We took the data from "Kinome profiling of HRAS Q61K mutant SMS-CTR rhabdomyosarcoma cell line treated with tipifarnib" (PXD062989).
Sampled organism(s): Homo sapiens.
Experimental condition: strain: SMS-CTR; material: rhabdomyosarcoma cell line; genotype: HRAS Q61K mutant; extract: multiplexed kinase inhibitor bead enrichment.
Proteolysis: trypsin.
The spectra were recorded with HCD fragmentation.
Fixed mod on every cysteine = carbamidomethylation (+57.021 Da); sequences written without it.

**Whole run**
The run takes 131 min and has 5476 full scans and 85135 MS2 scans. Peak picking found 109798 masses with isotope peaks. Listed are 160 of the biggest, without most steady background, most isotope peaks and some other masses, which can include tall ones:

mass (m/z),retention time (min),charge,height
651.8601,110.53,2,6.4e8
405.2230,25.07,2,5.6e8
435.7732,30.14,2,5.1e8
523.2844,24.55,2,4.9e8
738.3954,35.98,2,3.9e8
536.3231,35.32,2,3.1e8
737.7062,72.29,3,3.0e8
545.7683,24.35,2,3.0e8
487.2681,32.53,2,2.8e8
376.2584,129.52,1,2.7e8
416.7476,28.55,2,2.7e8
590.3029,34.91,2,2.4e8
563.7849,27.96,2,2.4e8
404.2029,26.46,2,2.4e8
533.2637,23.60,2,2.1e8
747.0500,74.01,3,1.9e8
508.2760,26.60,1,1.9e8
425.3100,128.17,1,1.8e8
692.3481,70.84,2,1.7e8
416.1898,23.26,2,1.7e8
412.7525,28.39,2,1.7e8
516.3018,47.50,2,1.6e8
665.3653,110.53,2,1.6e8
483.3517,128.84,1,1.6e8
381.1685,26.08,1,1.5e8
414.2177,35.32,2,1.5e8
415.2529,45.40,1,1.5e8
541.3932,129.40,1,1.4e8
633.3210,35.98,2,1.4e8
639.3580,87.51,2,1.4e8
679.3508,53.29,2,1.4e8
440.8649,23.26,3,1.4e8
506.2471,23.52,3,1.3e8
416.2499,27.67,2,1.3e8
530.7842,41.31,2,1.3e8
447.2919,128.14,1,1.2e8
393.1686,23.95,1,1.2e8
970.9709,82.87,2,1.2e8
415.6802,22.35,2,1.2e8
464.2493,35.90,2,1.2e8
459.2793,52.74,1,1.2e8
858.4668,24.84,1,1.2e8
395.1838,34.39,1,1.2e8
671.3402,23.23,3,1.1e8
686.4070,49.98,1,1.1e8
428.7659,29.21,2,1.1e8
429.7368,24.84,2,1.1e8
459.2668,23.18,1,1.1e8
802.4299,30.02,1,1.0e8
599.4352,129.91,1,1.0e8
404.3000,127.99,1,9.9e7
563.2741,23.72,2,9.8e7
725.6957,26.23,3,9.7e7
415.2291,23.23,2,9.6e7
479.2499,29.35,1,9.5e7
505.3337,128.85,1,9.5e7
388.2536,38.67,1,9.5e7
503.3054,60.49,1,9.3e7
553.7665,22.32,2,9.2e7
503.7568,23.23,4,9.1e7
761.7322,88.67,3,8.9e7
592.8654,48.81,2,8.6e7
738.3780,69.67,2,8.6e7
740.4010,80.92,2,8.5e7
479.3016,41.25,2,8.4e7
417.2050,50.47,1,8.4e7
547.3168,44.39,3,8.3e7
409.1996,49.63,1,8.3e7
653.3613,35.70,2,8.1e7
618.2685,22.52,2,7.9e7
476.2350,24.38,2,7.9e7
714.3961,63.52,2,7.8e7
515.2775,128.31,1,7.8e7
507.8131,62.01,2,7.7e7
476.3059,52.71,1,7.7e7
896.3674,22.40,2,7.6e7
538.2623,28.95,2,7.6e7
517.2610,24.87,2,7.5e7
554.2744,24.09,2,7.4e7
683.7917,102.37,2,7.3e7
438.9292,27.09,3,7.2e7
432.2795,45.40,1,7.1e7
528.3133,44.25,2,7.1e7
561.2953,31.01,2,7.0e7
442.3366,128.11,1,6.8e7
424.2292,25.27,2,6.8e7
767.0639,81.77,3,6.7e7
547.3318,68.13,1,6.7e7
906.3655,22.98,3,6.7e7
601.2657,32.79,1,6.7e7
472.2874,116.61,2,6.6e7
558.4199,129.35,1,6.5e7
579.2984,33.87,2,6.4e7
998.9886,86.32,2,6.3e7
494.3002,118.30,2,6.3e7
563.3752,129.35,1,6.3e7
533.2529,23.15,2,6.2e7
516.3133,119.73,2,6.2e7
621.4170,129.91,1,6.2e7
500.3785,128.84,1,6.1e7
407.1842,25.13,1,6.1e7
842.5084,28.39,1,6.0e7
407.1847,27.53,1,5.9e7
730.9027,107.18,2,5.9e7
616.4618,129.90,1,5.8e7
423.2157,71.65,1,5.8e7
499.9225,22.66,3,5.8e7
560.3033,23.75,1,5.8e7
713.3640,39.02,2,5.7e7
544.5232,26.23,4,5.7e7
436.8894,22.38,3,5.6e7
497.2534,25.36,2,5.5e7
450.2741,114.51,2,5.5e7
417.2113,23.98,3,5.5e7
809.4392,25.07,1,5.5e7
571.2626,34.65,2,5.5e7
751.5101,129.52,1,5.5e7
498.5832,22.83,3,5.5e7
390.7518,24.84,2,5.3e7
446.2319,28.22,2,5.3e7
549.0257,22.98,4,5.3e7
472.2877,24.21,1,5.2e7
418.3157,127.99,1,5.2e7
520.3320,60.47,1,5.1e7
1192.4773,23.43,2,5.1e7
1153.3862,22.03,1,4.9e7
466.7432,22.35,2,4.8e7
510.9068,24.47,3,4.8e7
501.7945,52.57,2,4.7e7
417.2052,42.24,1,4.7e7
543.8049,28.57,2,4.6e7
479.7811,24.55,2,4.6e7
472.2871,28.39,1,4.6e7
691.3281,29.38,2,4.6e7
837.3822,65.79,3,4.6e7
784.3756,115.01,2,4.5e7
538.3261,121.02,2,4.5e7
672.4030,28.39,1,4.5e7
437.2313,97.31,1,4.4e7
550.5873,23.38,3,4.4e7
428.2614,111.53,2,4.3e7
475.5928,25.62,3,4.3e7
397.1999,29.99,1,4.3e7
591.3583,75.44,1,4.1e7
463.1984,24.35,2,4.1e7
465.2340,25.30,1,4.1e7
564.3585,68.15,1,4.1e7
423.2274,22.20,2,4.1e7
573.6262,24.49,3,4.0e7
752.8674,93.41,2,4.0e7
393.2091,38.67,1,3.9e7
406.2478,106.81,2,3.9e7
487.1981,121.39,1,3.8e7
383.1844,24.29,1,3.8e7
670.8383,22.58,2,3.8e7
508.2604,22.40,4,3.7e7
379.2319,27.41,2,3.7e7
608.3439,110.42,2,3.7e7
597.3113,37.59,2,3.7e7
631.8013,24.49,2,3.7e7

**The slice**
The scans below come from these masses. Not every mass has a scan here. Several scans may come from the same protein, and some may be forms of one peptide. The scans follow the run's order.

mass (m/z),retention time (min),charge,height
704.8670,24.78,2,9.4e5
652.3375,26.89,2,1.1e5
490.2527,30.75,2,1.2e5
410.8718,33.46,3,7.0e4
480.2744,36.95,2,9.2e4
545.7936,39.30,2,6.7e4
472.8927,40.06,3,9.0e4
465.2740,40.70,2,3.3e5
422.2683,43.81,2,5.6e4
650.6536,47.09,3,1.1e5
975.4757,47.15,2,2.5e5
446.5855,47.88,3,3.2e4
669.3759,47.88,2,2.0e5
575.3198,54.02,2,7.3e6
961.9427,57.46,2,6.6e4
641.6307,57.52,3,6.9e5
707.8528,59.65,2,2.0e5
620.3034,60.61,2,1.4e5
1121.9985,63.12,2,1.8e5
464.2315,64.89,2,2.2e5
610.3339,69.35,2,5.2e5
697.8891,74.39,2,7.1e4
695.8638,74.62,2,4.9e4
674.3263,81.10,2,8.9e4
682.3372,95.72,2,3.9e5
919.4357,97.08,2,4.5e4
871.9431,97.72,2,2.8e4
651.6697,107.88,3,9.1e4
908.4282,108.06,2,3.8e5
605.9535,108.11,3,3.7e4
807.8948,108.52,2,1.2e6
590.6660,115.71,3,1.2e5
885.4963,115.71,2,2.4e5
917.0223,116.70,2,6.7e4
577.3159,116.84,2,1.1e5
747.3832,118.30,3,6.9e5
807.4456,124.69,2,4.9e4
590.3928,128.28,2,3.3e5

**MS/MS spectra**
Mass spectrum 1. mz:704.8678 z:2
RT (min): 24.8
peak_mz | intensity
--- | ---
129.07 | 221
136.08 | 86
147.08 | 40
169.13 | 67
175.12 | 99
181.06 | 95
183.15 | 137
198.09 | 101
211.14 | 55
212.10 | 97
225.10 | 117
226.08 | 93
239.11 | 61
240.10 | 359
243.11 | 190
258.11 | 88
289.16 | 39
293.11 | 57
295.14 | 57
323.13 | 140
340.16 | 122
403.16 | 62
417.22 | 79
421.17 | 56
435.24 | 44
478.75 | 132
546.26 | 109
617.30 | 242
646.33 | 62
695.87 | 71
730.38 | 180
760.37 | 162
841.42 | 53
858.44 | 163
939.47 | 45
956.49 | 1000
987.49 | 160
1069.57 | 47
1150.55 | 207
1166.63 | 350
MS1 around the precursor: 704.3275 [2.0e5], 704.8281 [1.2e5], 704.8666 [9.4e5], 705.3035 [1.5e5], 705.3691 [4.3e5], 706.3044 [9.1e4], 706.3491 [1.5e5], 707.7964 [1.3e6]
Candidate peptides:
#1 QNPLPVNSGQAQR: 99%
Fragment assignments:
m/z 175.12: y(1)
m/z 183.15: int(PL-CO)
m/z 211.14: int(PL)
m/z 212.10: int(NP)
m/z 225.10: b(2)-H2O
m/z 226.08: b(2)-NH3
m/z 243.11: b(2)
m/z 323.13: b(3)-NH3
m/z 340.16: b(3)
m/z 435.24: b(4)-H2O
m/z 478.75: y(9)²⁺
m/z 646.33: y(6)
m/z 695.87: prec-H2O²⁺
m/z 760.37: y(7)
m/z 939.47: y(9)-NH3
m/z 956.49: y(9)
m/z 1069.57: y(10)
m/z 1166.63: y(11)

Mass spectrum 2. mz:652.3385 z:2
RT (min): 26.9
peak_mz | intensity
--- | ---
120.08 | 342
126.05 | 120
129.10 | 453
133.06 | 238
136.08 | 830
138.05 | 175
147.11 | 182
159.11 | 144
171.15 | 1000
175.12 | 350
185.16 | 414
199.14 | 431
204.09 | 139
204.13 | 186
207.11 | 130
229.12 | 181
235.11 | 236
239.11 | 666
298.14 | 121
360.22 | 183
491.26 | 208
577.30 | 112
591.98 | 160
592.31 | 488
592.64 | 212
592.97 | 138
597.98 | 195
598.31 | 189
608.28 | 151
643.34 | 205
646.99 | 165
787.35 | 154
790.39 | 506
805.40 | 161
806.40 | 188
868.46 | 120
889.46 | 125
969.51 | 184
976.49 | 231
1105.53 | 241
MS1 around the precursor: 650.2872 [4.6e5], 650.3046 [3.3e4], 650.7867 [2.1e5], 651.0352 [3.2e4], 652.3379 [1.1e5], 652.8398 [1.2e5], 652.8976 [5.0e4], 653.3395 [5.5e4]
Candidate peptides:
#1 VVESVGNQMGVGK: 99%
Fragment assignments:
m/z 129.10: y(1)-H2O
m/z 147.11: y(1)
m/z 171.15: a(2)
m/z 199.14: b(2)
m/z 204.13: y(2)
m/z 360.22: y(4)
m/z 491.26: y(5)
m/z 643.34: prec-H2O²⁺
m/z 790.39: y(8)
m/z 889.46: y(9)
m/z 976.49: y(10)
m/z 1105.53: y(11)

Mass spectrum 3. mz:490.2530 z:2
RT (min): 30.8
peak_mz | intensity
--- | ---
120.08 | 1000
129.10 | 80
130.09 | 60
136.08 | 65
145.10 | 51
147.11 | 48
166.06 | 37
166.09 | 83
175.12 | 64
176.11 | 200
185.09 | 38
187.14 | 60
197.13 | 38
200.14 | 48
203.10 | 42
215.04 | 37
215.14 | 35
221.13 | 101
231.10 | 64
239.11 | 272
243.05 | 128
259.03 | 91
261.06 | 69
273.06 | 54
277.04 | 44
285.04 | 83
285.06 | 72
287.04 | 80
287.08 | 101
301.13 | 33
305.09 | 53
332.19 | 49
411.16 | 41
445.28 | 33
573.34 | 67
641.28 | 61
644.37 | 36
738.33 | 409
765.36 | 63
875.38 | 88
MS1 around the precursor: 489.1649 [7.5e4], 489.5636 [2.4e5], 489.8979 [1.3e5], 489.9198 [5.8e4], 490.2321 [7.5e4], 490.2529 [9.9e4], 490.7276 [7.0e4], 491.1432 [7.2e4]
Candidate peptides:
#1 LTAVEMGMK: 35%
Fragment assignments:
m/z 129.10: y(1)-H2O
m/z 130.09: y(1)-NH3
m/z 147.11: y(1)
m/z 187.14: a(2)
m/z 197.13: b(2)-H2O
m/z 215.14: b(2)
m/z 765.36: y(7)

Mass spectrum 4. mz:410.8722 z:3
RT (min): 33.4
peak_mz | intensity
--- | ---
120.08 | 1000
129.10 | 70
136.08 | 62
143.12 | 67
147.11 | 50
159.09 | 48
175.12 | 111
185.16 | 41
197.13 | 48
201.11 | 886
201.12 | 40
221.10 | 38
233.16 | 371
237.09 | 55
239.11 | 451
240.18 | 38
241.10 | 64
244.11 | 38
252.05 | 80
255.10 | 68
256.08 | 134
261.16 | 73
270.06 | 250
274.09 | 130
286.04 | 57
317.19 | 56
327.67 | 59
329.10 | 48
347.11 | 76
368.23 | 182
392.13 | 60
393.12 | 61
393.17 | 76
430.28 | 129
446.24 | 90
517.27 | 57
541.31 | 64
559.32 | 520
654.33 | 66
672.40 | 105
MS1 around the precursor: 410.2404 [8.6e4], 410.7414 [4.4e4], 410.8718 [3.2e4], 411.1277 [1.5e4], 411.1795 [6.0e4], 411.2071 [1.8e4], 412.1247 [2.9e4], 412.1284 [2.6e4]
Candidate peptides:
#1 FGWSVHAPSSR: 70%
Fragment assignments:
m/z 120.08: Imm-F
m/z 159.09: Imm-W
m/z 175.12: y(1)
m/z 327.67: y(6)²⁺
m/z 446.24: y(4)
m/z 517.27: y(5)
m/z 654.33: y(6)

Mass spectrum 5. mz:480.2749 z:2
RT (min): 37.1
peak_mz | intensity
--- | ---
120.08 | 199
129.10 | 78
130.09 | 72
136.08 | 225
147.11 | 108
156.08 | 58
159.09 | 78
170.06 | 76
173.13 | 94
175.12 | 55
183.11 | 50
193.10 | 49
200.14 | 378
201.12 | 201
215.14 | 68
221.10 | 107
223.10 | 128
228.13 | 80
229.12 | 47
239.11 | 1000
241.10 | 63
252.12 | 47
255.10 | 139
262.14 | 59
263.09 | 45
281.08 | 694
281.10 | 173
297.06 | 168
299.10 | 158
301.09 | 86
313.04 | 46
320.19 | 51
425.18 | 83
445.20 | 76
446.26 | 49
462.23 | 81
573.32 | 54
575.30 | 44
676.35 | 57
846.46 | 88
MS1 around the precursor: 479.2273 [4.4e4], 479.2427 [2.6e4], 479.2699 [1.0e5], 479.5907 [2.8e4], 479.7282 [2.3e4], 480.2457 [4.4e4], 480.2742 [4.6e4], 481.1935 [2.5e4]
Candidate peptides:
#1 LGLTEAIDK: 90%
Fragment assignments:
m/z 129.10: y(1)-H2O
m/z 130.09: y(1)-NH3
m/z 147.11: y(1)
m/z 262.14: y(2)
m/z 446.26: y(4)
m/z 575.30: y(5)
m/z 676.35: y(6)
m/z 846.46: y(8)

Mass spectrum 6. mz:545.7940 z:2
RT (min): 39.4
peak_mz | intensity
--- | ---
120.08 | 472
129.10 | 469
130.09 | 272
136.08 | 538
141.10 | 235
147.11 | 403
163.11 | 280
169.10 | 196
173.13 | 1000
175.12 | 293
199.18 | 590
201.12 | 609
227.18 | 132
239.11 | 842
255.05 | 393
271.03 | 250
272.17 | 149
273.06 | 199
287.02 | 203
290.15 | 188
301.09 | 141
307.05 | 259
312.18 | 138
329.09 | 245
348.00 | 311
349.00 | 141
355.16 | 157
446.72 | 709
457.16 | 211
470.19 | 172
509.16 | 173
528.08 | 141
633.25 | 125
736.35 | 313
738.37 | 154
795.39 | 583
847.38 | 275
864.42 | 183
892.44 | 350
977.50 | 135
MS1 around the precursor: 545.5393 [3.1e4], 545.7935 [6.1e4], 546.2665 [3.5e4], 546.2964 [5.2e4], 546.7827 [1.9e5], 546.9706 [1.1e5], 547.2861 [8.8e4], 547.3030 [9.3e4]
Candidate peptides:
#1 ILQTEDMLK: 99%
Fragment assignments:
m/z 129.10: y(1)-H2O
m/z 130.09: y(1)-NH3
m/z 147.11: y(1)
m/z 199.18: a(2)
m/z 227.18: b(2)
m/z 736.35: y(6)
m/z 847.38: y(7)-NH3
m/z 864.42: y(7)
m/z 977.50: y(8)

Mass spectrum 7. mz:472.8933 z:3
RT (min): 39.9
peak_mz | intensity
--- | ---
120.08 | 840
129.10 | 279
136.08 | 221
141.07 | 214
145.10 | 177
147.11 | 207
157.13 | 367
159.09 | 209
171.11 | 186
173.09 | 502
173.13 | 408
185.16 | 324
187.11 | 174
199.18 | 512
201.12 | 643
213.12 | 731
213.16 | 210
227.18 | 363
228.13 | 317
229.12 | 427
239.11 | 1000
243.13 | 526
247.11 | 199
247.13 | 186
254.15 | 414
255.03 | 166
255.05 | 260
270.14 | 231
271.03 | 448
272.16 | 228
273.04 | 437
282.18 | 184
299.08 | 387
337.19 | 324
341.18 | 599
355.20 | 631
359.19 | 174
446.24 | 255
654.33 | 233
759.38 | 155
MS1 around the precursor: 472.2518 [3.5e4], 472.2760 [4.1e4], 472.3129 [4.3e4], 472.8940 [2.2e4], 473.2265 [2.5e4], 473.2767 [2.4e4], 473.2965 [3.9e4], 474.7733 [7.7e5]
Candidate peptides:
#1 ADFGWSVHAPSSR: 60%
Fragment assignments:
m/z 120.08: Imm-F
m/z 159.09: Imm-W
m/z 446.24: y(4)
m/z 654.33: y(6)

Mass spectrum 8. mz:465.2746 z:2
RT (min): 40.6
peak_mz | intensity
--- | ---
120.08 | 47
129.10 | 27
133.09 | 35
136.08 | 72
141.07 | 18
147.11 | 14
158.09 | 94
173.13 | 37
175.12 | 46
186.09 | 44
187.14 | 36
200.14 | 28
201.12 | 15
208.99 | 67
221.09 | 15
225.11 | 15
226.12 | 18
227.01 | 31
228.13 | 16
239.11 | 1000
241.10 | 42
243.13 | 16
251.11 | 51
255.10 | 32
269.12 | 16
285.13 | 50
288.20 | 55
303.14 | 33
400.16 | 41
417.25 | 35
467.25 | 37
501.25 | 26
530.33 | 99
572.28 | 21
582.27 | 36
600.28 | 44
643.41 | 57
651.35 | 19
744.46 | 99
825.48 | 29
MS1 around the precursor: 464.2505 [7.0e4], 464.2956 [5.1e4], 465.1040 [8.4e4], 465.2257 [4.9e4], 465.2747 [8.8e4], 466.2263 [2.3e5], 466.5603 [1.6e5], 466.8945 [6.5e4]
Candidate peptides:
#1 NATILELR: 99%
Fragment assignments:
m/z 158.09: a(2)
m/z 175.12: y(1)
m/z 186.09: b(2)
m/z 269.12: b(3)-H2O
m/z 288.20: y(2)
m/z 417.25: y(3)
m/z 530.33: y(4)
m/z 643.41: y(5)
m/z 744.46: y(6)

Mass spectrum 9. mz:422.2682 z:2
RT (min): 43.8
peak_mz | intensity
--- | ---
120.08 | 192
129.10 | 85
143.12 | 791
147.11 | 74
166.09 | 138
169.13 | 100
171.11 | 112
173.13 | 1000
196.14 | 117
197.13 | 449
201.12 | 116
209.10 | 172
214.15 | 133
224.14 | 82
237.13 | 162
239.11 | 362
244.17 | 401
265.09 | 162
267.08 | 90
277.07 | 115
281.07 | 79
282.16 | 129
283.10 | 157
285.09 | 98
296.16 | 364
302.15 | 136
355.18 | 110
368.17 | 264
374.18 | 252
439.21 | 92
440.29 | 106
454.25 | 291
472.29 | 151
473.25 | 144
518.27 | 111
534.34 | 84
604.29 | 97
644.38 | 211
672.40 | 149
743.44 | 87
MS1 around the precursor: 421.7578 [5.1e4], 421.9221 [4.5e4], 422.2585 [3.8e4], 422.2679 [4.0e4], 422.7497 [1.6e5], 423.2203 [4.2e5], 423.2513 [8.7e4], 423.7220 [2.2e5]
Candidate peptides: no reliable match

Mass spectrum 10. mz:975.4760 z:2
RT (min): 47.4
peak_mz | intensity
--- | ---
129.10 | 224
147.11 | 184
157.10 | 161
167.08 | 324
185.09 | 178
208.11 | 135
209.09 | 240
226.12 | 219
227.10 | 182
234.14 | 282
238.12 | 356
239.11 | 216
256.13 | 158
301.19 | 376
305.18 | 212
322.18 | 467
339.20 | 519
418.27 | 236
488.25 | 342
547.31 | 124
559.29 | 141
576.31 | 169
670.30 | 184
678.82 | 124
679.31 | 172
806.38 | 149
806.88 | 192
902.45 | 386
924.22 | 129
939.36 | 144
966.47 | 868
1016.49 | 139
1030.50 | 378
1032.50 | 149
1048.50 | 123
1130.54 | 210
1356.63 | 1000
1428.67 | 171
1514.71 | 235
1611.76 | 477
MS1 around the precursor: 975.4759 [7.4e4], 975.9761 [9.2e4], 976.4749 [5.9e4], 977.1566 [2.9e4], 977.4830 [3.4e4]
Candidate peptides:
#1 QPLPSAPENNPEEELASK: 99%
Fragment assignments:
m/z 129.10: y(1)-H2O
m/z 147.11: y(1)
m/z 157.10: int(PS-CO)
m/z 167.08: int(PS-H2O)
m/z 185.09: int(PS)
m/z 208.11: b(2)-H2O
m/z 209.09: b(2)-NH3
m/z 226.12: b(2)
m/z 227.10: int(PE)
m/z 234.14: y(2)
m/z 238.12: int(PSA-H2O)
m/z 256.13: int(PSA)
m/z 305.18: y(3)
m/z 322.18: b(3)-NH3
m/z 339.20: b(3)
m/z 418.27: y(4)
m/z 547.31: y(5)
m/z 576.31: b(6)-H2O
m/z 670.30: y(12)-NH3²⁺
m/z 678.82: y(12)²⁺
m/z 806.38: y(15)²⁺
m/z 806.88: y(15)²⁺ M+1
m/z 902.45: y(8)
m/z 966.47: prec-H2O²⁺
m/z 1016.49: y(9)
m/z 1030.50: b(10)-H2O
m/z 1048.50: b(10)
m/z 1130.54: y(10)
m/z 1356.63: y(12)
m/z 1514.71: y(14)
m/z 1611.76: y(15)

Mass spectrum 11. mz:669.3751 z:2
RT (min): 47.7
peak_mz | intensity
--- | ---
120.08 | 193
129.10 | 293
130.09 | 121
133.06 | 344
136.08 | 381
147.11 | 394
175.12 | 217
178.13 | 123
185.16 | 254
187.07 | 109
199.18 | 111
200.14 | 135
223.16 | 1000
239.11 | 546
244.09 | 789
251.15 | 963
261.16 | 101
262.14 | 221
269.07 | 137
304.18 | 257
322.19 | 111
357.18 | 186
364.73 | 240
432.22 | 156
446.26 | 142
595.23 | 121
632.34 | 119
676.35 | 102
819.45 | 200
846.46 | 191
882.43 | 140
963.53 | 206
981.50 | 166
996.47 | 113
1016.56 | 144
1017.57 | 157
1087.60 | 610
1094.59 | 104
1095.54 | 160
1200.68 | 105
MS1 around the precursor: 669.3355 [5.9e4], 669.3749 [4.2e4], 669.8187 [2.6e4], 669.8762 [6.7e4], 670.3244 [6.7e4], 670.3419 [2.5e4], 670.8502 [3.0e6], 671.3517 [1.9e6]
Compared with scan 5, this peptide measures about 378.20 Da heavier. Recurring here: scan 5's y(1), y(2), y(4), y(6) and y(8).
Candidate peptides:
#1 HLAGLGLTEAIDK: 99%
Fragment assignments:
m/z 129.10: y(1)-H2O
m/z 130.09: y(1)-NH3
m/z 147.11: y(1)
m/z 223.16: a(2)
m/z 251.15: b(2)
m/z 262.14: y(2)
m/z 304.18: b(3)-H2O
m/z 322.19: b(3)
m/z 446.26: y(4)
m/z 676.35: y(6)
m/z 846.46: y(8)
m/z 963.53: b(10)
m/z 1016.56: y(10)
m/z 1017.57: y(10) M+1
m/z 1087.60: y(11)
m/z 1200.68: y(12)

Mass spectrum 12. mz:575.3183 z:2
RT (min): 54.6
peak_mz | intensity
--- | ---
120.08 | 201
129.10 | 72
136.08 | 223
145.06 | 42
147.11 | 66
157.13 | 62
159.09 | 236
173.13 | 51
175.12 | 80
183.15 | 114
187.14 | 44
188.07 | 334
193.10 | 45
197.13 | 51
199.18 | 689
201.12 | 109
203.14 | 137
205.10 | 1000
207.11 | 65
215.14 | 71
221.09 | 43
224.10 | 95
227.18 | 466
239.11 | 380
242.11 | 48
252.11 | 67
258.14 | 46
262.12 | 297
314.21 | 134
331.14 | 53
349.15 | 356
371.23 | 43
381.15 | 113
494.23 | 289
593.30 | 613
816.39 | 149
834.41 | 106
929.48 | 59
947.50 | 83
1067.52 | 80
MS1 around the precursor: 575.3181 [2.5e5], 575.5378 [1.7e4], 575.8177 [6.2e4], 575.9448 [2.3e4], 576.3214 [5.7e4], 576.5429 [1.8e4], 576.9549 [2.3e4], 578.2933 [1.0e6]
Candidate peptides:
#1 NHEIVPGSLIA: 99%
Fragment assignments:
m/z 203.14: y(2)
m/z 224.10: int(PGS-H2O)
m/z 242.11: int(PGS)
m/z 252.11: b(2)
m/z 258.14: int(GSL)
m/z 314.21: int(SLI)
m/z 371.23: int(GSLI)
m/z 381.15: b(3)
m/z 494.23: b(4)
m/z 593.30: b(5)
m/z 816.39: b(8)-H2O
m/z 834.41: b(8)
m/z 929.48: b(9)-H2O
m/z 947.50: b(9)

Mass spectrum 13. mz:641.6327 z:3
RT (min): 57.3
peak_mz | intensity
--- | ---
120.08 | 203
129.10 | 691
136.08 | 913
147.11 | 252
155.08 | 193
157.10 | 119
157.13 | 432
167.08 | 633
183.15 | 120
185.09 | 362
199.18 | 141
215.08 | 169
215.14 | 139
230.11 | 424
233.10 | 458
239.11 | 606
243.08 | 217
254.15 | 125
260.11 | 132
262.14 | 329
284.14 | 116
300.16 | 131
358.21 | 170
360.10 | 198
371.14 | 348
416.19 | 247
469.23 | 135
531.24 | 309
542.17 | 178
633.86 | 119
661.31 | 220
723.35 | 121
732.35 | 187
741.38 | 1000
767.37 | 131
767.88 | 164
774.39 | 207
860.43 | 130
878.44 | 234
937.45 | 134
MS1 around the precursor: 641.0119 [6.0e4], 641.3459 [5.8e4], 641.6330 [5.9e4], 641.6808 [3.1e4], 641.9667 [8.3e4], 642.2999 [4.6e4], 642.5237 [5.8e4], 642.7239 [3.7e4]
Candidate peptides:
#1 EMQADDELLHPLGPDDK: 90%
Fragment assignments:
m/z 129.10: y(1)-H2O
m/z 147.11: y(1)
m/z 233.10: a(2)
m/z 243.08: b(2)-H2O
m/z 262.14: y(2)
m/z 360.10: int(DDE)
m/z 371.14: b(3)-H2O
m/z 531.24: y(5)
m/z 732.35: y(13)²⁺
m/z 741.38: y(7)
m/z 767.88: y(14)²⁺
m/z 860.43: y(8)-H2O
m/z 878.44: y(8)

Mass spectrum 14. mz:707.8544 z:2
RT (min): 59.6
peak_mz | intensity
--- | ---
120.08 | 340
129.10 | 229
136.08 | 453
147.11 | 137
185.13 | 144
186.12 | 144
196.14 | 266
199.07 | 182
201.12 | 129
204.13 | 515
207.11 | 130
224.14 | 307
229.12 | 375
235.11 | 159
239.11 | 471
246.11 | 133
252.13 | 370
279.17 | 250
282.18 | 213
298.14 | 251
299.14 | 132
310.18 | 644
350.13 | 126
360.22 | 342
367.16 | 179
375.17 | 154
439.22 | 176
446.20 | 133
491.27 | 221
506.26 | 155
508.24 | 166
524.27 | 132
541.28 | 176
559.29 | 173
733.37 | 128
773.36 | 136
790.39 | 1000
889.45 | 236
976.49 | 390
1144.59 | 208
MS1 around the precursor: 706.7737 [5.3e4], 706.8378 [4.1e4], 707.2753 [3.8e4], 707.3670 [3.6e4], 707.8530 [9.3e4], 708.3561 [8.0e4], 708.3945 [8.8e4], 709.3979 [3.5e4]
Relative to scan 2, this peptide measures about 111.03 Da heavier. The peaks in common include that scan's y(1), y(2), y(4), y(5), y(8), y(9) and y(10). Moved by the same mass: scan 2's b(2) to 310.18 (b(3) here).
Candidate peptides:
#1 [Gln->pyro-Glu]-QVVESVGNQMGVGK: 99%
Fragment assignments:
m/z 129.10: y(1)-H2O
m/z 147.11: y(1)
m/z 186.12: y(2)-H2O
m/z 201.12: int(VE-CO)
m/z 204.13: y(2)
m/z 229.12: int(VE)
m/z 282.18: a(3)
m/z 310.18: b(3)
m/z 360.22: y(4)
m/z 439.22: b(4)
m/z 491.27: y(5)
m/z 508.24: b(5)-H2O
m/z 733.37: y(7)
m/z 773.36: y(8)-NH3
m/z 790.39: y(8)
m/z 889.45: y(9)
m/z 976.49: y(10)

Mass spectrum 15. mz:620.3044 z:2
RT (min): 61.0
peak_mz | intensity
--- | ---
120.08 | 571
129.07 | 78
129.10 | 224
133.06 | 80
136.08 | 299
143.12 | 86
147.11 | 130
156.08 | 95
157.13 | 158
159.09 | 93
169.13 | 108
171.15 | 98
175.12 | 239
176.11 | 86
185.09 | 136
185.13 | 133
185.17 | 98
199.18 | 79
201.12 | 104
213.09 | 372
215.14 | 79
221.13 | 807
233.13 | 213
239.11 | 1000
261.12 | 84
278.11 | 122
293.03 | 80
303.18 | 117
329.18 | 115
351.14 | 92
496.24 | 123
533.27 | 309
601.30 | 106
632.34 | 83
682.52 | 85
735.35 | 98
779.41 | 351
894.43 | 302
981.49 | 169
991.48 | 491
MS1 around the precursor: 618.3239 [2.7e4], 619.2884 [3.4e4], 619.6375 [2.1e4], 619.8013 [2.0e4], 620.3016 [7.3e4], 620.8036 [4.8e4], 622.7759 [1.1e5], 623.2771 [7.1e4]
Candidate peptides:
#1 TFPDFVTEGAR: 99%
Fragment assignments:
m/z 120.08: Imm-F
m/z 129.07: int(GA)
m/z 175.12: y(1)
m/z 185.09: int(PD-CO)
m/z 201.12: int(VT)
m/z 213.09: int(PD)
m/z 221.13: a(2)
m/z 303.18: y(3)
m/z 496.24: y(9)²⁺
m/z 533.27: y(5)
m/z 632.34: y(6)
m/z 779.41: y(7)
m/z 894.43: y(8)
m/z 991.48: y(9)

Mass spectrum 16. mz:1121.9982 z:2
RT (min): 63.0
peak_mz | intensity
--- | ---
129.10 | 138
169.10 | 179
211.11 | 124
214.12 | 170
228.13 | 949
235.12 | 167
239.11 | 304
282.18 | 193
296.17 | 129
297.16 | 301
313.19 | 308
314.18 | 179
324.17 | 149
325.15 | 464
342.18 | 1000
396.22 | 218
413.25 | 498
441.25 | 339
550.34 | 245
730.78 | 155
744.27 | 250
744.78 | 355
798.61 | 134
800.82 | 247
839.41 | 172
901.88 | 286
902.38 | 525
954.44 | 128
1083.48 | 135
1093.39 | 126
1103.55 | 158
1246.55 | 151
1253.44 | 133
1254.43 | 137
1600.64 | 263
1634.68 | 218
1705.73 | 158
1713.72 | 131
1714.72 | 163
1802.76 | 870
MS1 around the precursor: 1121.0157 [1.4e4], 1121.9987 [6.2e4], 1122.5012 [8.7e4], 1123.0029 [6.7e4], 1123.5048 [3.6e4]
Candidate peptides:
#1 VQGGVPAGSDEYEDECPHLIA: 99%
Fragment assignments:
m/z 169.10: int(PA)
m/z 211.11: b(2)-NH3
m/z 214.12: int(GGV)
m/z 228.13: b(2)
m/z 235.12: int(PH)
m/z 314.18: a(4)
m/z 324.17: b(4)-H2O
m/z 325.15: b(4)-NH3
m/z 342.18: b(4)
m/z 413.25: a(5)
m/z 441.25: b(5)
m/z 550.34: y(5)
m/z 839.41: y(7)
m/z 901.88: y(16)²⁺
m/z 902.38: y(16)²⁺ M+1
m/z 954.44: y(8)
m/z 1083.48: y(9)
m/z 1246.55: y(10)
m/z 1634.68: y(14)
m/z 1705.73: y(15)
m/z 1802.76: y(16)

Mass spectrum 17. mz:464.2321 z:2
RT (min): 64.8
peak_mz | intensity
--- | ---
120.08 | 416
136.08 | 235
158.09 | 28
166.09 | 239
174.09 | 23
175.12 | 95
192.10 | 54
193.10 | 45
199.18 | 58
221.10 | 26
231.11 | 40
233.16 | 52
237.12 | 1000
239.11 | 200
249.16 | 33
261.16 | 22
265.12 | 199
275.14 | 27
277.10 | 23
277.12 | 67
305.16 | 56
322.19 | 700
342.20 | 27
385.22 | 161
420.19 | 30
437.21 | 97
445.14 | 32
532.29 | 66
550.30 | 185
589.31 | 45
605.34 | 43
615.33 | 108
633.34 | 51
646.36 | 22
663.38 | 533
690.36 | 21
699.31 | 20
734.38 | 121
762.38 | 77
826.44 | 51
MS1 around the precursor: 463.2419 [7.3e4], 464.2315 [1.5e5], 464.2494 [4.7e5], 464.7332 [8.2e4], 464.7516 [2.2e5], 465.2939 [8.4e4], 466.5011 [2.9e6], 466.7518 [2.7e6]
Candidate peptides: none found

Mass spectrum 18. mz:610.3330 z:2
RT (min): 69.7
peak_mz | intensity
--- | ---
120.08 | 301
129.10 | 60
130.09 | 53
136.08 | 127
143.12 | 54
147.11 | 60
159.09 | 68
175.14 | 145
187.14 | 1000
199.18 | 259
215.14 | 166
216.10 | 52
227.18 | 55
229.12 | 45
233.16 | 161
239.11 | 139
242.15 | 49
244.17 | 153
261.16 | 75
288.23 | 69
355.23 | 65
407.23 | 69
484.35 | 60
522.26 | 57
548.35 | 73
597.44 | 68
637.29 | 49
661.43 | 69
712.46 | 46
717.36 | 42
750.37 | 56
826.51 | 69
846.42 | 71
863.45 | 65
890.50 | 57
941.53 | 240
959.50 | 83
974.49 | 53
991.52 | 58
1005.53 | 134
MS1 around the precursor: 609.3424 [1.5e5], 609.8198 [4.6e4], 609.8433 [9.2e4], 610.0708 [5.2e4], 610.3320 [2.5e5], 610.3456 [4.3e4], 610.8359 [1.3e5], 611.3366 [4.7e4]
Candidate peptides:
#1 LFLNEDLEVK: 80%
Fragment assignments:
m/z 120.08: Imm-F
m/z 129.10: y(1)-H2O
m/z 130.09: y(1)-NH3
m/z 147.11: y(1)
m/z 233.16: a(2)
m/z 261.16: b(2)
m/z 846.42: y(7)
m/z 959.50: y(8)
m/z 974.49: b(8)

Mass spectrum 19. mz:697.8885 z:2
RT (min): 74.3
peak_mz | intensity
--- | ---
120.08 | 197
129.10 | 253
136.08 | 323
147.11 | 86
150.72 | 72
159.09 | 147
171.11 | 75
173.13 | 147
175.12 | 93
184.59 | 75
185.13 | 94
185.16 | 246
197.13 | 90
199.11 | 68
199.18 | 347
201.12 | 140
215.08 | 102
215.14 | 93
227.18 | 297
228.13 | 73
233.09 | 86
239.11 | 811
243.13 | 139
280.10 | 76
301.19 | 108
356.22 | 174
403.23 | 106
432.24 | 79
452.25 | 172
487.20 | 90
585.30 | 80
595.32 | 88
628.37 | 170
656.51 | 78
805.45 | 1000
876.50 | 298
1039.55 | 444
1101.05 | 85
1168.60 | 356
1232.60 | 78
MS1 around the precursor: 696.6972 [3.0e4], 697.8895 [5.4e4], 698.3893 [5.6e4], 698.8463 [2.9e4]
Candidate peptides:
#1 ILEYAPLGTVYR: 99%
Fragment assignments:
m/z 136.08: Imm-Y
m/z 171.11: int(LG)
m/z 173.13: int(TV-CO)
m/z 175.12: y(1)
m/z 199.18: a(2)
m/z 201.12: int(TV)
m/z 215.14: int(LE-CO)
m/z 227.18: b(2)
m/z 243.13: int(LE)
m/z 356.22: b(3)
m/z 403.23: y(7)²⁺
m/z 595.32: y(5)
m/z 805.45: y(7)
m/z 876.50: y(8)
m/z 1039.55: y(9)
m/z 1168.60: y(10)

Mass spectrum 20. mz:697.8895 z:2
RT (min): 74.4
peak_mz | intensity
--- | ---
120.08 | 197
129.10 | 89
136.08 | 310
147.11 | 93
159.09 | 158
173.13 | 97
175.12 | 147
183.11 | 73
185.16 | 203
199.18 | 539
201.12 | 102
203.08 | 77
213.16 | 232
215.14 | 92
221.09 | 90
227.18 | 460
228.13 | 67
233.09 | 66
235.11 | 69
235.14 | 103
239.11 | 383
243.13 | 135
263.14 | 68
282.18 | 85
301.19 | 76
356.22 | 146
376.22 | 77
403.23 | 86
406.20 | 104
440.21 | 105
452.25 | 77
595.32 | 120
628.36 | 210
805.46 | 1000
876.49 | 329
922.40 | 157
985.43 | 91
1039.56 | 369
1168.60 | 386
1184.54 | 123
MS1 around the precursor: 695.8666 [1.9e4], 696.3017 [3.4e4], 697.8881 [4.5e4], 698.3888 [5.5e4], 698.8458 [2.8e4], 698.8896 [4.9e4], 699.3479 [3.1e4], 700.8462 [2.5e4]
The same precursor as scan 19 and at about the same time. Shared peaks include that scan's b(3), y(1), y(5), y(7), y(7)²⁺, y(8), y(9) and y(10).
Candidate peptides:
#1 ILEYAPLGTVYR: 99%
Fragment assignments:
m/z 136.08: Imm-Y
m/z 173.13: int(TV-CO)
m/z 175.12: y(1)
m/z 183.11: int(TV-H2O)
m/z 199.18: a(2)
m/z 201.12: int(TV)
m/z 215.14: int(LE-CO)
m/z 227.18: b(2)
m/z 235.11: int(YA)
m/z 235.14: int(VY-CO)
m/z 243.13: int(LE)
m/z 263.14: int(VY)
m/z 282.18: int(APL)
m/z 356.22: b(3)
m/z 403.23: y(7)²⁺
m/z 406.20: int(LEY)
m/z 595.32: y(5)
m/z 805.46: y(7)
m/z 876.49: y(8)
m/z 1039.56: y(9)
m/z 1168.60: y(10)

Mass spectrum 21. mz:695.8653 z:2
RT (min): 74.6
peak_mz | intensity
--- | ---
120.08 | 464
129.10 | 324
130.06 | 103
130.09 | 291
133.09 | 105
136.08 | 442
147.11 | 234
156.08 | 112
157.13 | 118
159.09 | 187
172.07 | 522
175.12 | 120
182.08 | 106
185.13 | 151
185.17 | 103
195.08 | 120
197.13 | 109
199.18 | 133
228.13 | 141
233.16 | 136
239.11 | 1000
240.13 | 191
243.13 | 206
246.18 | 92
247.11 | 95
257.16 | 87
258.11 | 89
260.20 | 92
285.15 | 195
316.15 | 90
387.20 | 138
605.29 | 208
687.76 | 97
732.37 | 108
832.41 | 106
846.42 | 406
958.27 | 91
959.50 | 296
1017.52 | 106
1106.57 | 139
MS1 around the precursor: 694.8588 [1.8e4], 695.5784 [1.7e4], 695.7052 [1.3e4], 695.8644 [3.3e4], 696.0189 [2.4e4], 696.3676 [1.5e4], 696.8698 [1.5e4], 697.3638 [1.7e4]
Candidate peptides:
#1 GNLFLNEDLEVK: 99%
Fragment assignments:
m/z 120.08: Imm-F
m/z 129.10: y(1)-H2O
m/z 130.09: y(1)-NH3
m/z 147.11: y(1)
m/z 172.07: b(2)
m/z 246.18: y(2)
m/z 257.16: a(3)
m/z 285.15: b(3)
m/z 732.37: y(6)
m/z 846.42: y(7)
m/z 959.50: y(8)
m/z 1106.57: y(9)

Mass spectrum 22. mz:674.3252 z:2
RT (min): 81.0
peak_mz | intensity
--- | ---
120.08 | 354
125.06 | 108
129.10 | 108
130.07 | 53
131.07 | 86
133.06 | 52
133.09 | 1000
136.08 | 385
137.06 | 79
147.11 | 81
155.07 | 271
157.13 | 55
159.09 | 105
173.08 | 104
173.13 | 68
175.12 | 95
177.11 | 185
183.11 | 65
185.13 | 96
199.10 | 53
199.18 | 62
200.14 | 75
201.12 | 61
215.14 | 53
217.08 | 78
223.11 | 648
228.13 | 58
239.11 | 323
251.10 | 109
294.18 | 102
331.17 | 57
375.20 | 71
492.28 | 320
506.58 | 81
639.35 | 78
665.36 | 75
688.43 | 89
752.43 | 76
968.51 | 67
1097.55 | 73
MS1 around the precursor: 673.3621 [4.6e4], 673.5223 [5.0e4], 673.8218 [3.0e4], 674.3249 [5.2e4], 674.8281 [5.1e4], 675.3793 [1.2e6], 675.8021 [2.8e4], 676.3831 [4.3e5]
Candidate peptides:
#1 SYESELFPTFK: 99%
Fragment assignments:
m/z 120.08: Imm-F
m/z 129.10: y(1)-H2O
m/z 136.08: Imm-Y
m/z 147.11: y(1)
m/z 223.11: a(2)
m/z 251.10: b(2)
m/z 294.18: y(2)
m/z 492.28: y(4)
m/z 639.35: y(5)
m/z 752.43: y(6)
m/z 968.51: y(8)
m/z 1097.55: y(9)

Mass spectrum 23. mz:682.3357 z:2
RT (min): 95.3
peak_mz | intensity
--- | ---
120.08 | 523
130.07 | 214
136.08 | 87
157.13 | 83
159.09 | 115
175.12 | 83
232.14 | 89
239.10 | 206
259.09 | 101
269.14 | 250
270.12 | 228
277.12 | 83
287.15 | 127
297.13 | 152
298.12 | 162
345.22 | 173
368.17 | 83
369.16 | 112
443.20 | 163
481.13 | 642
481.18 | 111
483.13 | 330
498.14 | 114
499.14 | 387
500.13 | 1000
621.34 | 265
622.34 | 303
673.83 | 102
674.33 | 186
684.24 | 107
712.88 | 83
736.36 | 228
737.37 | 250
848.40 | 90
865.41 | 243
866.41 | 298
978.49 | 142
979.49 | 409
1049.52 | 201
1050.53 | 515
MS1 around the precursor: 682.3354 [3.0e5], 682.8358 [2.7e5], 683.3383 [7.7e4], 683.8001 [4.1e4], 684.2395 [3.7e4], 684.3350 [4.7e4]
Candidate peptides:
#1 QWALEDFEIGR: 99%
Fragment assignments:
m/z 120.08: Imm-F
m/z 159.09: Imm-W
m/z 175.12: y(1)
m/z 232.14: y(2)
m/z 287.15: a(2)
m/z 297.13: b(2)-H2O
m/z 298.12: b(2)-NH3
m/z 345.22: y(3)
m/z 368.17: b(3)-H2O
m/z 369.16: b(3)-NH3
m/z 621.34: y(5)
m/z 673.83: prec-NH3²⁺
m/z 736.36: y(6)
m/z 865.41: y(7)
m/z 978.49: y(8)
m/z 1049.52: y(9)

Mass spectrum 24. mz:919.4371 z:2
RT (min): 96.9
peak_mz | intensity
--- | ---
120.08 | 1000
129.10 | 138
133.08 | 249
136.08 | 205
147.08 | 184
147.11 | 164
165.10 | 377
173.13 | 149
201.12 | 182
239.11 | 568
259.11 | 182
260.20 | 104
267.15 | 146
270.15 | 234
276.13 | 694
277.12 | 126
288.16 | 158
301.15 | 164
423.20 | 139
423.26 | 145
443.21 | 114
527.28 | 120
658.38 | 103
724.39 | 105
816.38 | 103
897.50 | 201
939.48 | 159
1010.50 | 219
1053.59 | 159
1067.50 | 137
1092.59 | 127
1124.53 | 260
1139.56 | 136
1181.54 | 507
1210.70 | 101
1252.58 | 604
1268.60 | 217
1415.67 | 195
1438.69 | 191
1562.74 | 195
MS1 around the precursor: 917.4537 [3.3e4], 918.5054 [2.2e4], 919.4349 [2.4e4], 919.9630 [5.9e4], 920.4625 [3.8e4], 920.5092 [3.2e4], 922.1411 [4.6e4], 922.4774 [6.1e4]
Candidate peptides:
#1 FQFFEEAQSTEAYLK: 99%
Fragment assignments:
m/z 120.08: Imm-F
m/z 129.10: y(1)-H2O
m/z 136.08: Imm-Y
m/z 147.11: y(1)
m/z 259.11: b(2)-NH3
m/z 260.20: y(2)
m/z 276.13: b(2)
m/z 277.12: int(FE)
m/z 423.20: b(3)
m/z 423.26: y(3)
m/z 724.39: y(6)
m/z 939.48: y(8)
m/z 1139.56: y(10)
m/z 1268.60: y(11)
m/z 1415.67: y(12)
m/z 1562.74: y(13)

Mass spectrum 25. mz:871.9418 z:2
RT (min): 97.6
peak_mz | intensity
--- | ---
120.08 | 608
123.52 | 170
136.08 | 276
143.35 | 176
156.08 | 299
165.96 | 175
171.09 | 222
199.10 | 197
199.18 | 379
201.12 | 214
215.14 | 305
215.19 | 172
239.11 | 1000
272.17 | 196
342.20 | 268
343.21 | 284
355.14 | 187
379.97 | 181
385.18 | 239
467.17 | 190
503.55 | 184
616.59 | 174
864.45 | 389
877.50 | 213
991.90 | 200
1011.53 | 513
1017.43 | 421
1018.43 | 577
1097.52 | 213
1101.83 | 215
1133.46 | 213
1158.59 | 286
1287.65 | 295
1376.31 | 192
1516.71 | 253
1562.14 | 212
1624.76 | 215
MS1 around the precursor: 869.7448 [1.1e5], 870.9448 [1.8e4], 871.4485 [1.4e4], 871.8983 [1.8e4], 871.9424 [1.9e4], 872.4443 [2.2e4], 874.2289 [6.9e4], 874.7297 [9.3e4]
Candidate peptides:
#1 LLNDEFFTSGYIPAR: 90%
Fragment assignments:
m/z 120.08: Imm-F
m/z 136.08: Imm-Y
m/z 199.18: a(2)
m/z 343.21: y(3)
m/z 864.45: y(8)
m/z 1011.53: y(9)
m/z 1158.59: y(10)
m/z 1287.65: y(11)
m/z 1516.71: y(13)

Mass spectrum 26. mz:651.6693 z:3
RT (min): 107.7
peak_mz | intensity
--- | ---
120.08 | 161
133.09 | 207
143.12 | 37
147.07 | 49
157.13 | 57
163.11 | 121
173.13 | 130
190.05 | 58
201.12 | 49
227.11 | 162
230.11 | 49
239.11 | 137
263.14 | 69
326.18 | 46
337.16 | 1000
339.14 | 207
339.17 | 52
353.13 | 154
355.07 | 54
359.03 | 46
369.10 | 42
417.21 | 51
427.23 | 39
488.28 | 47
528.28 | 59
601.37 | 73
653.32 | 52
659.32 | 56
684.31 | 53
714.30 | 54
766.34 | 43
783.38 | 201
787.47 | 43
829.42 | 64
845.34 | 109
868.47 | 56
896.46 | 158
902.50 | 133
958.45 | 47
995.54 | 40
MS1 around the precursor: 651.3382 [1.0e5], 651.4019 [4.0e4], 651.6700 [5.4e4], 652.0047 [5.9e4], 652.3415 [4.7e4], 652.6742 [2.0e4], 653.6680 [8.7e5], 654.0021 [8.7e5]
Candidate peptides:
#1 VIHDNFGIVEGLMTTVHA: 99%
Fragment assignments:
m/z 120.08: Imm-F
m/z 227.11: y(2)
m/z 326.18: y(3)
m/z 427.23: y(4)
m/z 528.28: y(5)
m/z 659.32: y(6)
m/z 766.34: b(7)-NH3
m/z 783.38: b(7)
m/z 829.42: y(8)
m/z 868.47: a(8)
m/z 896.46: b(8)
m/z 995.54: b(9)

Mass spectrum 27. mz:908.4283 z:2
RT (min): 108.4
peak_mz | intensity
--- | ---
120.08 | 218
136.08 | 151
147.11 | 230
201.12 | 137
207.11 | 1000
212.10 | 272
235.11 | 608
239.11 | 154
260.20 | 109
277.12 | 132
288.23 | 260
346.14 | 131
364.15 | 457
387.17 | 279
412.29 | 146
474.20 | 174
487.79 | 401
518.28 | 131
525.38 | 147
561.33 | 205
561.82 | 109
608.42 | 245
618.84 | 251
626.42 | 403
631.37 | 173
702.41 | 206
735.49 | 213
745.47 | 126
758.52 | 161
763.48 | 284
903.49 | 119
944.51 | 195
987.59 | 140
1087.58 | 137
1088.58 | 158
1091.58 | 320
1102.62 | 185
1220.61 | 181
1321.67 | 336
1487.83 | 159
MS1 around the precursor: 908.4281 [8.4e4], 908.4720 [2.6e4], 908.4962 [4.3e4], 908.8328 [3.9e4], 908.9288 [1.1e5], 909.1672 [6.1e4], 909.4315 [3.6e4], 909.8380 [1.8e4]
Candidate peptides:
#1 SFEMTEFNQALEEIK: 99%
Fragment assignments:
m/z 120.08: Imm-F
m/z 147.11: y(1)
m/z 207.11: a(2)
m/z 235.11: b(2)
m/z 260.20: y(2)
m/z 277.12: int(FE)
m/z 346.14: b(3)-H2O
m/z 364.15: b(3)
m/z 518.28: y(4)
m/z 631.37: y(5)
m/z 702.41: y(6)
m/z 944.51: y(8)
m/z 1091.58: y(9)
m/z 1220.61: y(10)
m/z 1321.67: y(11)

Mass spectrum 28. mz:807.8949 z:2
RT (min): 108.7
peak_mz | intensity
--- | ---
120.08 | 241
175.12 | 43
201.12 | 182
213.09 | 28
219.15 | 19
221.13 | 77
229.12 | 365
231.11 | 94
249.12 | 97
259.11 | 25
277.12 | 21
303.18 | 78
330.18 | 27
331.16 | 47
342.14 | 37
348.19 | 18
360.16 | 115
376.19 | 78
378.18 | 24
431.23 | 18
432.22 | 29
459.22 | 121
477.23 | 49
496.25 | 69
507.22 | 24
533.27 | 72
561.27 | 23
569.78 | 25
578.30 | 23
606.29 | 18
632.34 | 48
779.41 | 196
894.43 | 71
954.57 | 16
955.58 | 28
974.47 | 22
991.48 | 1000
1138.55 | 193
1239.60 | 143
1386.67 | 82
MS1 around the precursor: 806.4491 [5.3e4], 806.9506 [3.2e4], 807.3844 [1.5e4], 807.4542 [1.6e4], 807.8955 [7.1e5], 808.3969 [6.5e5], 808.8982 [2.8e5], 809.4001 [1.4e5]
Compared with scan 15, the neutral mass is about 375.18 Da heavier. Recurring here: scan 15's y(1), y(3), y(5), y(6), y(7), y(8), y(9) and y(9)²⁺.
Candidate peptides:
#1 VEFTFPDFVTEGAR: 99%
Fragment assignments:
m/z 120.08: Imm-F
m/z 175.12: y(1)
m/z 201.12: a(2)
m/z 213.09: int(PD)
m/z 221.13: int(FT-CO)
m/z 229.12: b(2)
m/z 231.11: int(FT-H2O)
m/z 249.12: int(FT)
m/z 259.11: int(EF-H2O)
m/z 277.12: int(EF)
m/z 303.18: y(3)
m/z 348.19: a(3)
m/z 360.16: int(FPD)
m/z 376.19: b(3)
m/z 432.22: y(4)
m/z 459.22: b(4)-H2O
m/z 477.23: b(4)
m/z 496.25: y(9)²⁺
m/z 507.22: int(FPDF)
m/z 533.27: y(5)
m/z 561.27: y(10)-NH3²⁺
m/z 569.78: y(10)²⁺
m/z 606.29: b(5)-H2O
m/z 632.34: y(6)
m/z 779.41: y(7)
m/z 894.43: y(8)
m/z 974.47: y(9)-NH3
m/z 991.48: y(9)
m/z 1138.55: y(10)
m/z 1239.60: y(11)
m/z 1386.67: y(12)

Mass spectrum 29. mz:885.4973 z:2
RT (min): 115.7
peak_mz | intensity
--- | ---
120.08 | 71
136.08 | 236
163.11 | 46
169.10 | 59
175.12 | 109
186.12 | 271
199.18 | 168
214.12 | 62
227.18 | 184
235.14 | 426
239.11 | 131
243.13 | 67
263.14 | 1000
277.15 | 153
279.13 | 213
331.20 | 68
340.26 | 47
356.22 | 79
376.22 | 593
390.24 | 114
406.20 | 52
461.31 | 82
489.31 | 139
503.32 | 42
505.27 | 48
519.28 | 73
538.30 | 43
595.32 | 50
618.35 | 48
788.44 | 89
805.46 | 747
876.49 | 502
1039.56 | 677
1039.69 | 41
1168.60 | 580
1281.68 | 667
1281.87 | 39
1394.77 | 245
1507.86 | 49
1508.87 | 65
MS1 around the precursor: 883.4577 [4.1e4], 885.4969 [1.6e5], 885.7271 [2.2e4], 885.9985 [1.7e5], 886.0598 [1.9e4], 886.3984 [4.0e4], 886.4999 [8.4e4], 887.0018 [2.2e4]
Relative to scan 20, this peptide measures about 375.22 Da heavier. Recurring here: that scan's y(1), y(5), y(7), y(8), y(9) and y(10).
Candidate peptides:
#1 VYLILEYAPLGTVYR: 99%
Fragment assignments:
m/z 136.08: Imm-Y
m/z 169.10: int(AP)
m/z 175.12: y(1)
m/z 199.18: int(LI-CO)
m/z 227.18: int(LI)
m/z 235.14: a(2)
m/z 243.13: int(LE)
m/z 263.14: b(2)
m/z 277.15: int(YL)
m/z 340.26: int(LIL)
m/z 356.22: int(ILE)
m/z 376.22: b(3)
m/z 390.24: int(YLI)
m/z 406.20: int(LEY)
m/z 461.31: a(4)
m/z 489.31: b(4)
m/z 503.32: int(YLIL)
m/z 519.28: int(ILEY)
m/z 538.30: y(4)
m/z 595.32: y(5)
m/z 788.44: y(7)-NH3
m/z 805.46: y(7)
m/z 876.49: y(8)
m/z 1039.56: y(9)
m/z 1168.60: y(10)
m/z 1281.68: y(11)
m/z 1394.77: y(12)
m/z 1507.86: y(13)
m/z 1508.87: y(13) M+1

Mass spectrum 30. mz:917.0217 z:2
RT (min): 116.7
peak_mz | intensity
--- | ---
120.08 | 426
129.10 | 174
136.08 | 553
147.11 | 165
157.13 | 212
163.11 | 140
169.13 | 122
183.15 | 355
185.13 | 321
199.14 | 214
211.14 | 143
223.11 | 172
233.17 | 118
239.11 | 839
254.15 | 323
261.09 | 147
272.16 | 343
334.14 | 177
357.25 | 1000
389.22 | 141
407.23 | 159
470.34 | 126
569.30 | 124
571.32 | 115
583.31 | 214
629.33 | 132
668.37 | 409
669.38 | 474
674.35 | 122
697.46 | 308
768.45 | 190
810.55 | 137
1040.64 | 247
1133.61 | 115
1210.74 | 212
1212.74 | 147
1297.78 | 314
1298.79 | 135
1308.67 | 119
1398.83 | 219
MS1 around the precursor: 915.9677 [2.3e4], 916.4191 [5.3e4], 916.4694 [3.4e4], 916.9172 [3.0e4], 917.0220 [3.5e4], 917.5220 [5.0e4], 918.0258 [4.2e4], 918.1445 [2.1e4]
Candidate peptides:
#1 LASYTSGLETLLNIPIK: 99%
Fragment assignments:
m/z 129.10: y(1)-H2O
m/z 136.08: Imm-Y
m/z 147.11: y(1)
m/z 157.13: a(2)
m/z 183.15: int(IP-CO)
m/z 185.13: b(2)
m/z 211.14: int(IP)
m/z 254.15: b(3)-H2O
m/z 272.16: b(3)
m/z 357.25: y(3)
m/z 470.34: y(4)
m/z 697.46: y(6)
m/z 810.55: y(7)
m/z 1040.64: y(9)
m/z 1210.74: y(11)
m/z 1297.78: y(12)
m/z 1398.83: y(13)

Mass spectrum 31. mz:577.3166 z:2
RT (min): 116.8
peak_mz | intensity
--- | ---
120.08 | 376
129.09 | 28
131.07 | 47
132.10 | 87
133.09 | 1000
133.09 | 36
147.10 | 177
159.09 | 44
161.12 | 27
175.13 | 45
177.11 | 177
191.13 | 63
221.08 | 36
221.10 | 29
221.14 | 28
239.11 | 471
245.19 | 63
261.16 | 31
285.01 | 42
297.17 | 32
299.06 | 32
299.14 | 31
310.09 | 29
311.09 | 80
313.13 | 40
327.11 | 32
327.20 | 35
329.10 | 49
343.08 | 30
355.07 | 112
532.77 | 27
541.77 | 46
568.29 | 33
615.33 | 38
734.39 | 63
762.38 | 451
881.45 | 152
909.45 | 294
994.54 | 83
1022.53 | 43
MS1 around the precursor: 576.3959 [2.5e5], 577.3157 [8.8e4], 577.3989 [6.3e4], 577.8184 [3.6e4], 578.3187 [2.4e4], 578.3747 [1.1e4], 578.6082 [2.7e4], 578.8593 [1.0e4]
Candidate peptides:
#1 RLDFTEFLL: 45%
Fragment assignments:
m/z 120.08: Imm-F
m/z 132.10: y(1)
m/z 245.19: y(2)
m/z 615.33: b(5)-H2O
m/z 734.39: a(6)
m/z 762.38: b(6)
m/z 881.45: a(7)
m/z 909.45: b(7)
m/z 994.54: a(8)
m/z 1022.53: b(8)

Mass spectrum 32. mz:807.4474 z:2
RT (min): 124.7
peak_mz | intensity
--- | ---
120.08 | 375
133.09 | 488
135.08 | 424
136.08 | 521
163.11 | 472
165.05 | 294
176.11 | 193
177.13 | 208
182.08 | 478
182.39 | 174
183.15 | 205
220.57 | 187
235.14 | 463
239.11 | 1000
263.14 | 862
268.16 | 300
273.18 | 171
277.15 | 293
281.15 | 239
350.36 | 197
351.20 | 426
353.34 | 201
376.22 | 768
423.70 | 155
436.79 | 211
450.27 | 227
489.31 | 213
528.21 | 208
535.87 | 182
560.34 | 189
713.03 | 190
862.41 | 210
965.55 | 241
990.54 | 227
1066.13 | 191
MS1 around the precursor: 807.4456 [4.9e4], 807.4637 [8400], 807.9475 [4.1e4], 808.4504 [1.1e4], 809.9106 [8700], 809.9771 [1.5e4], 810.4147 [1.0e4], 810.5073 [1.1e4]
Relative to scan 29, the neutral mass is about 156.10 Da lighter. The peaks in common include that scan's b(2), b(3) and b(4).
Candidate peptides:
#1 VYLILEYAPLGTVY: 90%
Fragment assignments:
m/z 136.08: Imm-Y
m/z 182.08: y(1)
m/z 235.14: a(2)
m/z 263.14: b(2)
m/z 268.16: int(PLG)
m/z 281.15: y(2)
m/z 376.22: b(3)
m/z 489.31: b(4)

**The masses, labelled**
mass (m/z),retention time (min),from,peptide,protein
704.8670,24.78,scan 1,QNPLPVNSGQAQR,AURKA
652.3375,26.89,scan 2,VVESVGNQMGVGK,RIOK2
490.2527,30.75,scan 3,LTAVEMGMK (only a guess),"RIOK2, if the peptide is right"
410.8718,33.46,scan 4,FGWSVHAPSSR (uncertain),"AURKA, if the peptide is right"
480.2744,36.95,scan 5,LGLTEAIDK,SERPINH1
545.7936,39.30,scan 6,ILQTEDMLK,DSP
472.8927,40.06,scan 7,ADFGWSVHAPSSR (uncertain),"AURKA, if the peptide is right"
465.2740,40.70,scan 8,NATILELR,DSP
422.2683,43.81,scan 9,no label,-
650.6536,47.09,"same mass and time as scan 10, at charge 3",QPLPSAPENNPEEELASK,AURKA
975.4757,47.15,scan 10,QPLPSAPENNPEEELASK,AURKA
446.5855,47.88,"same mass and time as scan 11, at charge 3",HLAGLGLTEAIDK,SERPINH1
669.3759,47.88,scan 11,HLAGLGLTEAIDK,SERPINH1
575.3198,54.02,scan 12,NHEIVPGSLIA,RIOK2
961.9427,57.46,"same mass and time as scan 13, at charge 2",EMQADDELLHPLGPDDK,RIOK2
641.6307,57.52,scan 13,EMQADDELLHPLGPDDK,RIOK2
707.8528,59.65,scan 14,[Gln->pyro-Glu]-QVVESVGNQMGVGK,RIOK2
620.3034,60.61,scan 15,TFPDFVTEGAR,AURKA
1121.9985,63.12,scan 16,VQGGVPAGSDEYEDECPHLIA,RIOK2
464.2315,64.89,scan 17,no label,-
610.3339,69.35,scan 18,LFLNEDLEVK (uncertain),"PLK1, if the peptide is right"
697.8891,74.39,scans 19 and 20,ILEYAPLGTVYR,AURKA
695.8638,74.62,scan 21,GNLFLNEDLEVK,PLK1
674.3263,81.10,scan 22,SYESELFPTFK,RIOK2
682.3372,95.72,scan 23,QWALEDFEIGR,AURKA
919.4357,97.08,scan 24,FQFFEEAQSTEAYLK,DSP
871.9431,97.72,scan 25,LLNDEFFTSGYIPAR,PLK1
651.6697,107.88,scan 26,VIHDNFGIVEGLMTTVHA,GAPDH
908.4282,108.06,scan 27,SFEMTEFNQALEEIK,RIOK2
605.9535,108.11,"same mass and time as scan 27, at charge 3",SFEMTEFNQALEEIK,RIOK2
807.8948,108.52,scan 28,VEFTFPDFVTEGAR,AURKA
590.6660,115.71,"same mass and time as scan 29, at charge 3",VYLILEYAPLGTVYR,AURKA
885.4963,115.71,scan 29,VYLILEYAPLGTVYR,AURKA
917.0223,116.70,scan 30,LASYTSGLETLLNIPIK,DSP
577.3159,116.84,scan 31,RLDFTEFLL (only a guess),"FLG2, a contaminant, if the peptide is right"
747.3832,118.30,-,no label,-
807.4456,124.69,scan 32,VYLILEYAPLGTVY,AURKA
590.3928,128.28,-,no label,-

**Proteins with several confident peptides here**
- Scans 1, 10, 15, 19, 20, 23, 28, 29 and 32: 8 peptides of Aurora kinase A (AURKA, O14965). These scans cover residues 34-46, 100-117, 127-137, 206-220 and 344-357 of its 403 residues. Scans 4 and 7 may belong here too.
- Scans 2, 12, 13, 14, 16, 22 and 27: 7 peptides of Serine/threonine-protein kinase RIO2 (RIOK2, Q9BVS4). These scans cover residues 29-39, 92-105, 278-288, 308-324, 390-404 and 434-454 of its 552 residues. Scan 3 may belong here too.
- Scans 5 and 11: 2 peptides of Serpin H1 (SERPINH1, P50454). These scans cover residues 320-332 of its 418 residues.
- Scans 6, 8, 24 and 30: 4 peptides of Desmoplakin (DSP, P15924). These scans cover residues 379-393, 777-785, 965-981 and 1746-1753 of its 2871 residues.
- Scans 21 and 25: 2 peptides of Serine/threonine-protein kinase PLK1 (PLK1, P53350). These scans cover residues 180-191 and 299-313 of its 603 residues. Scan 18 may belong here too.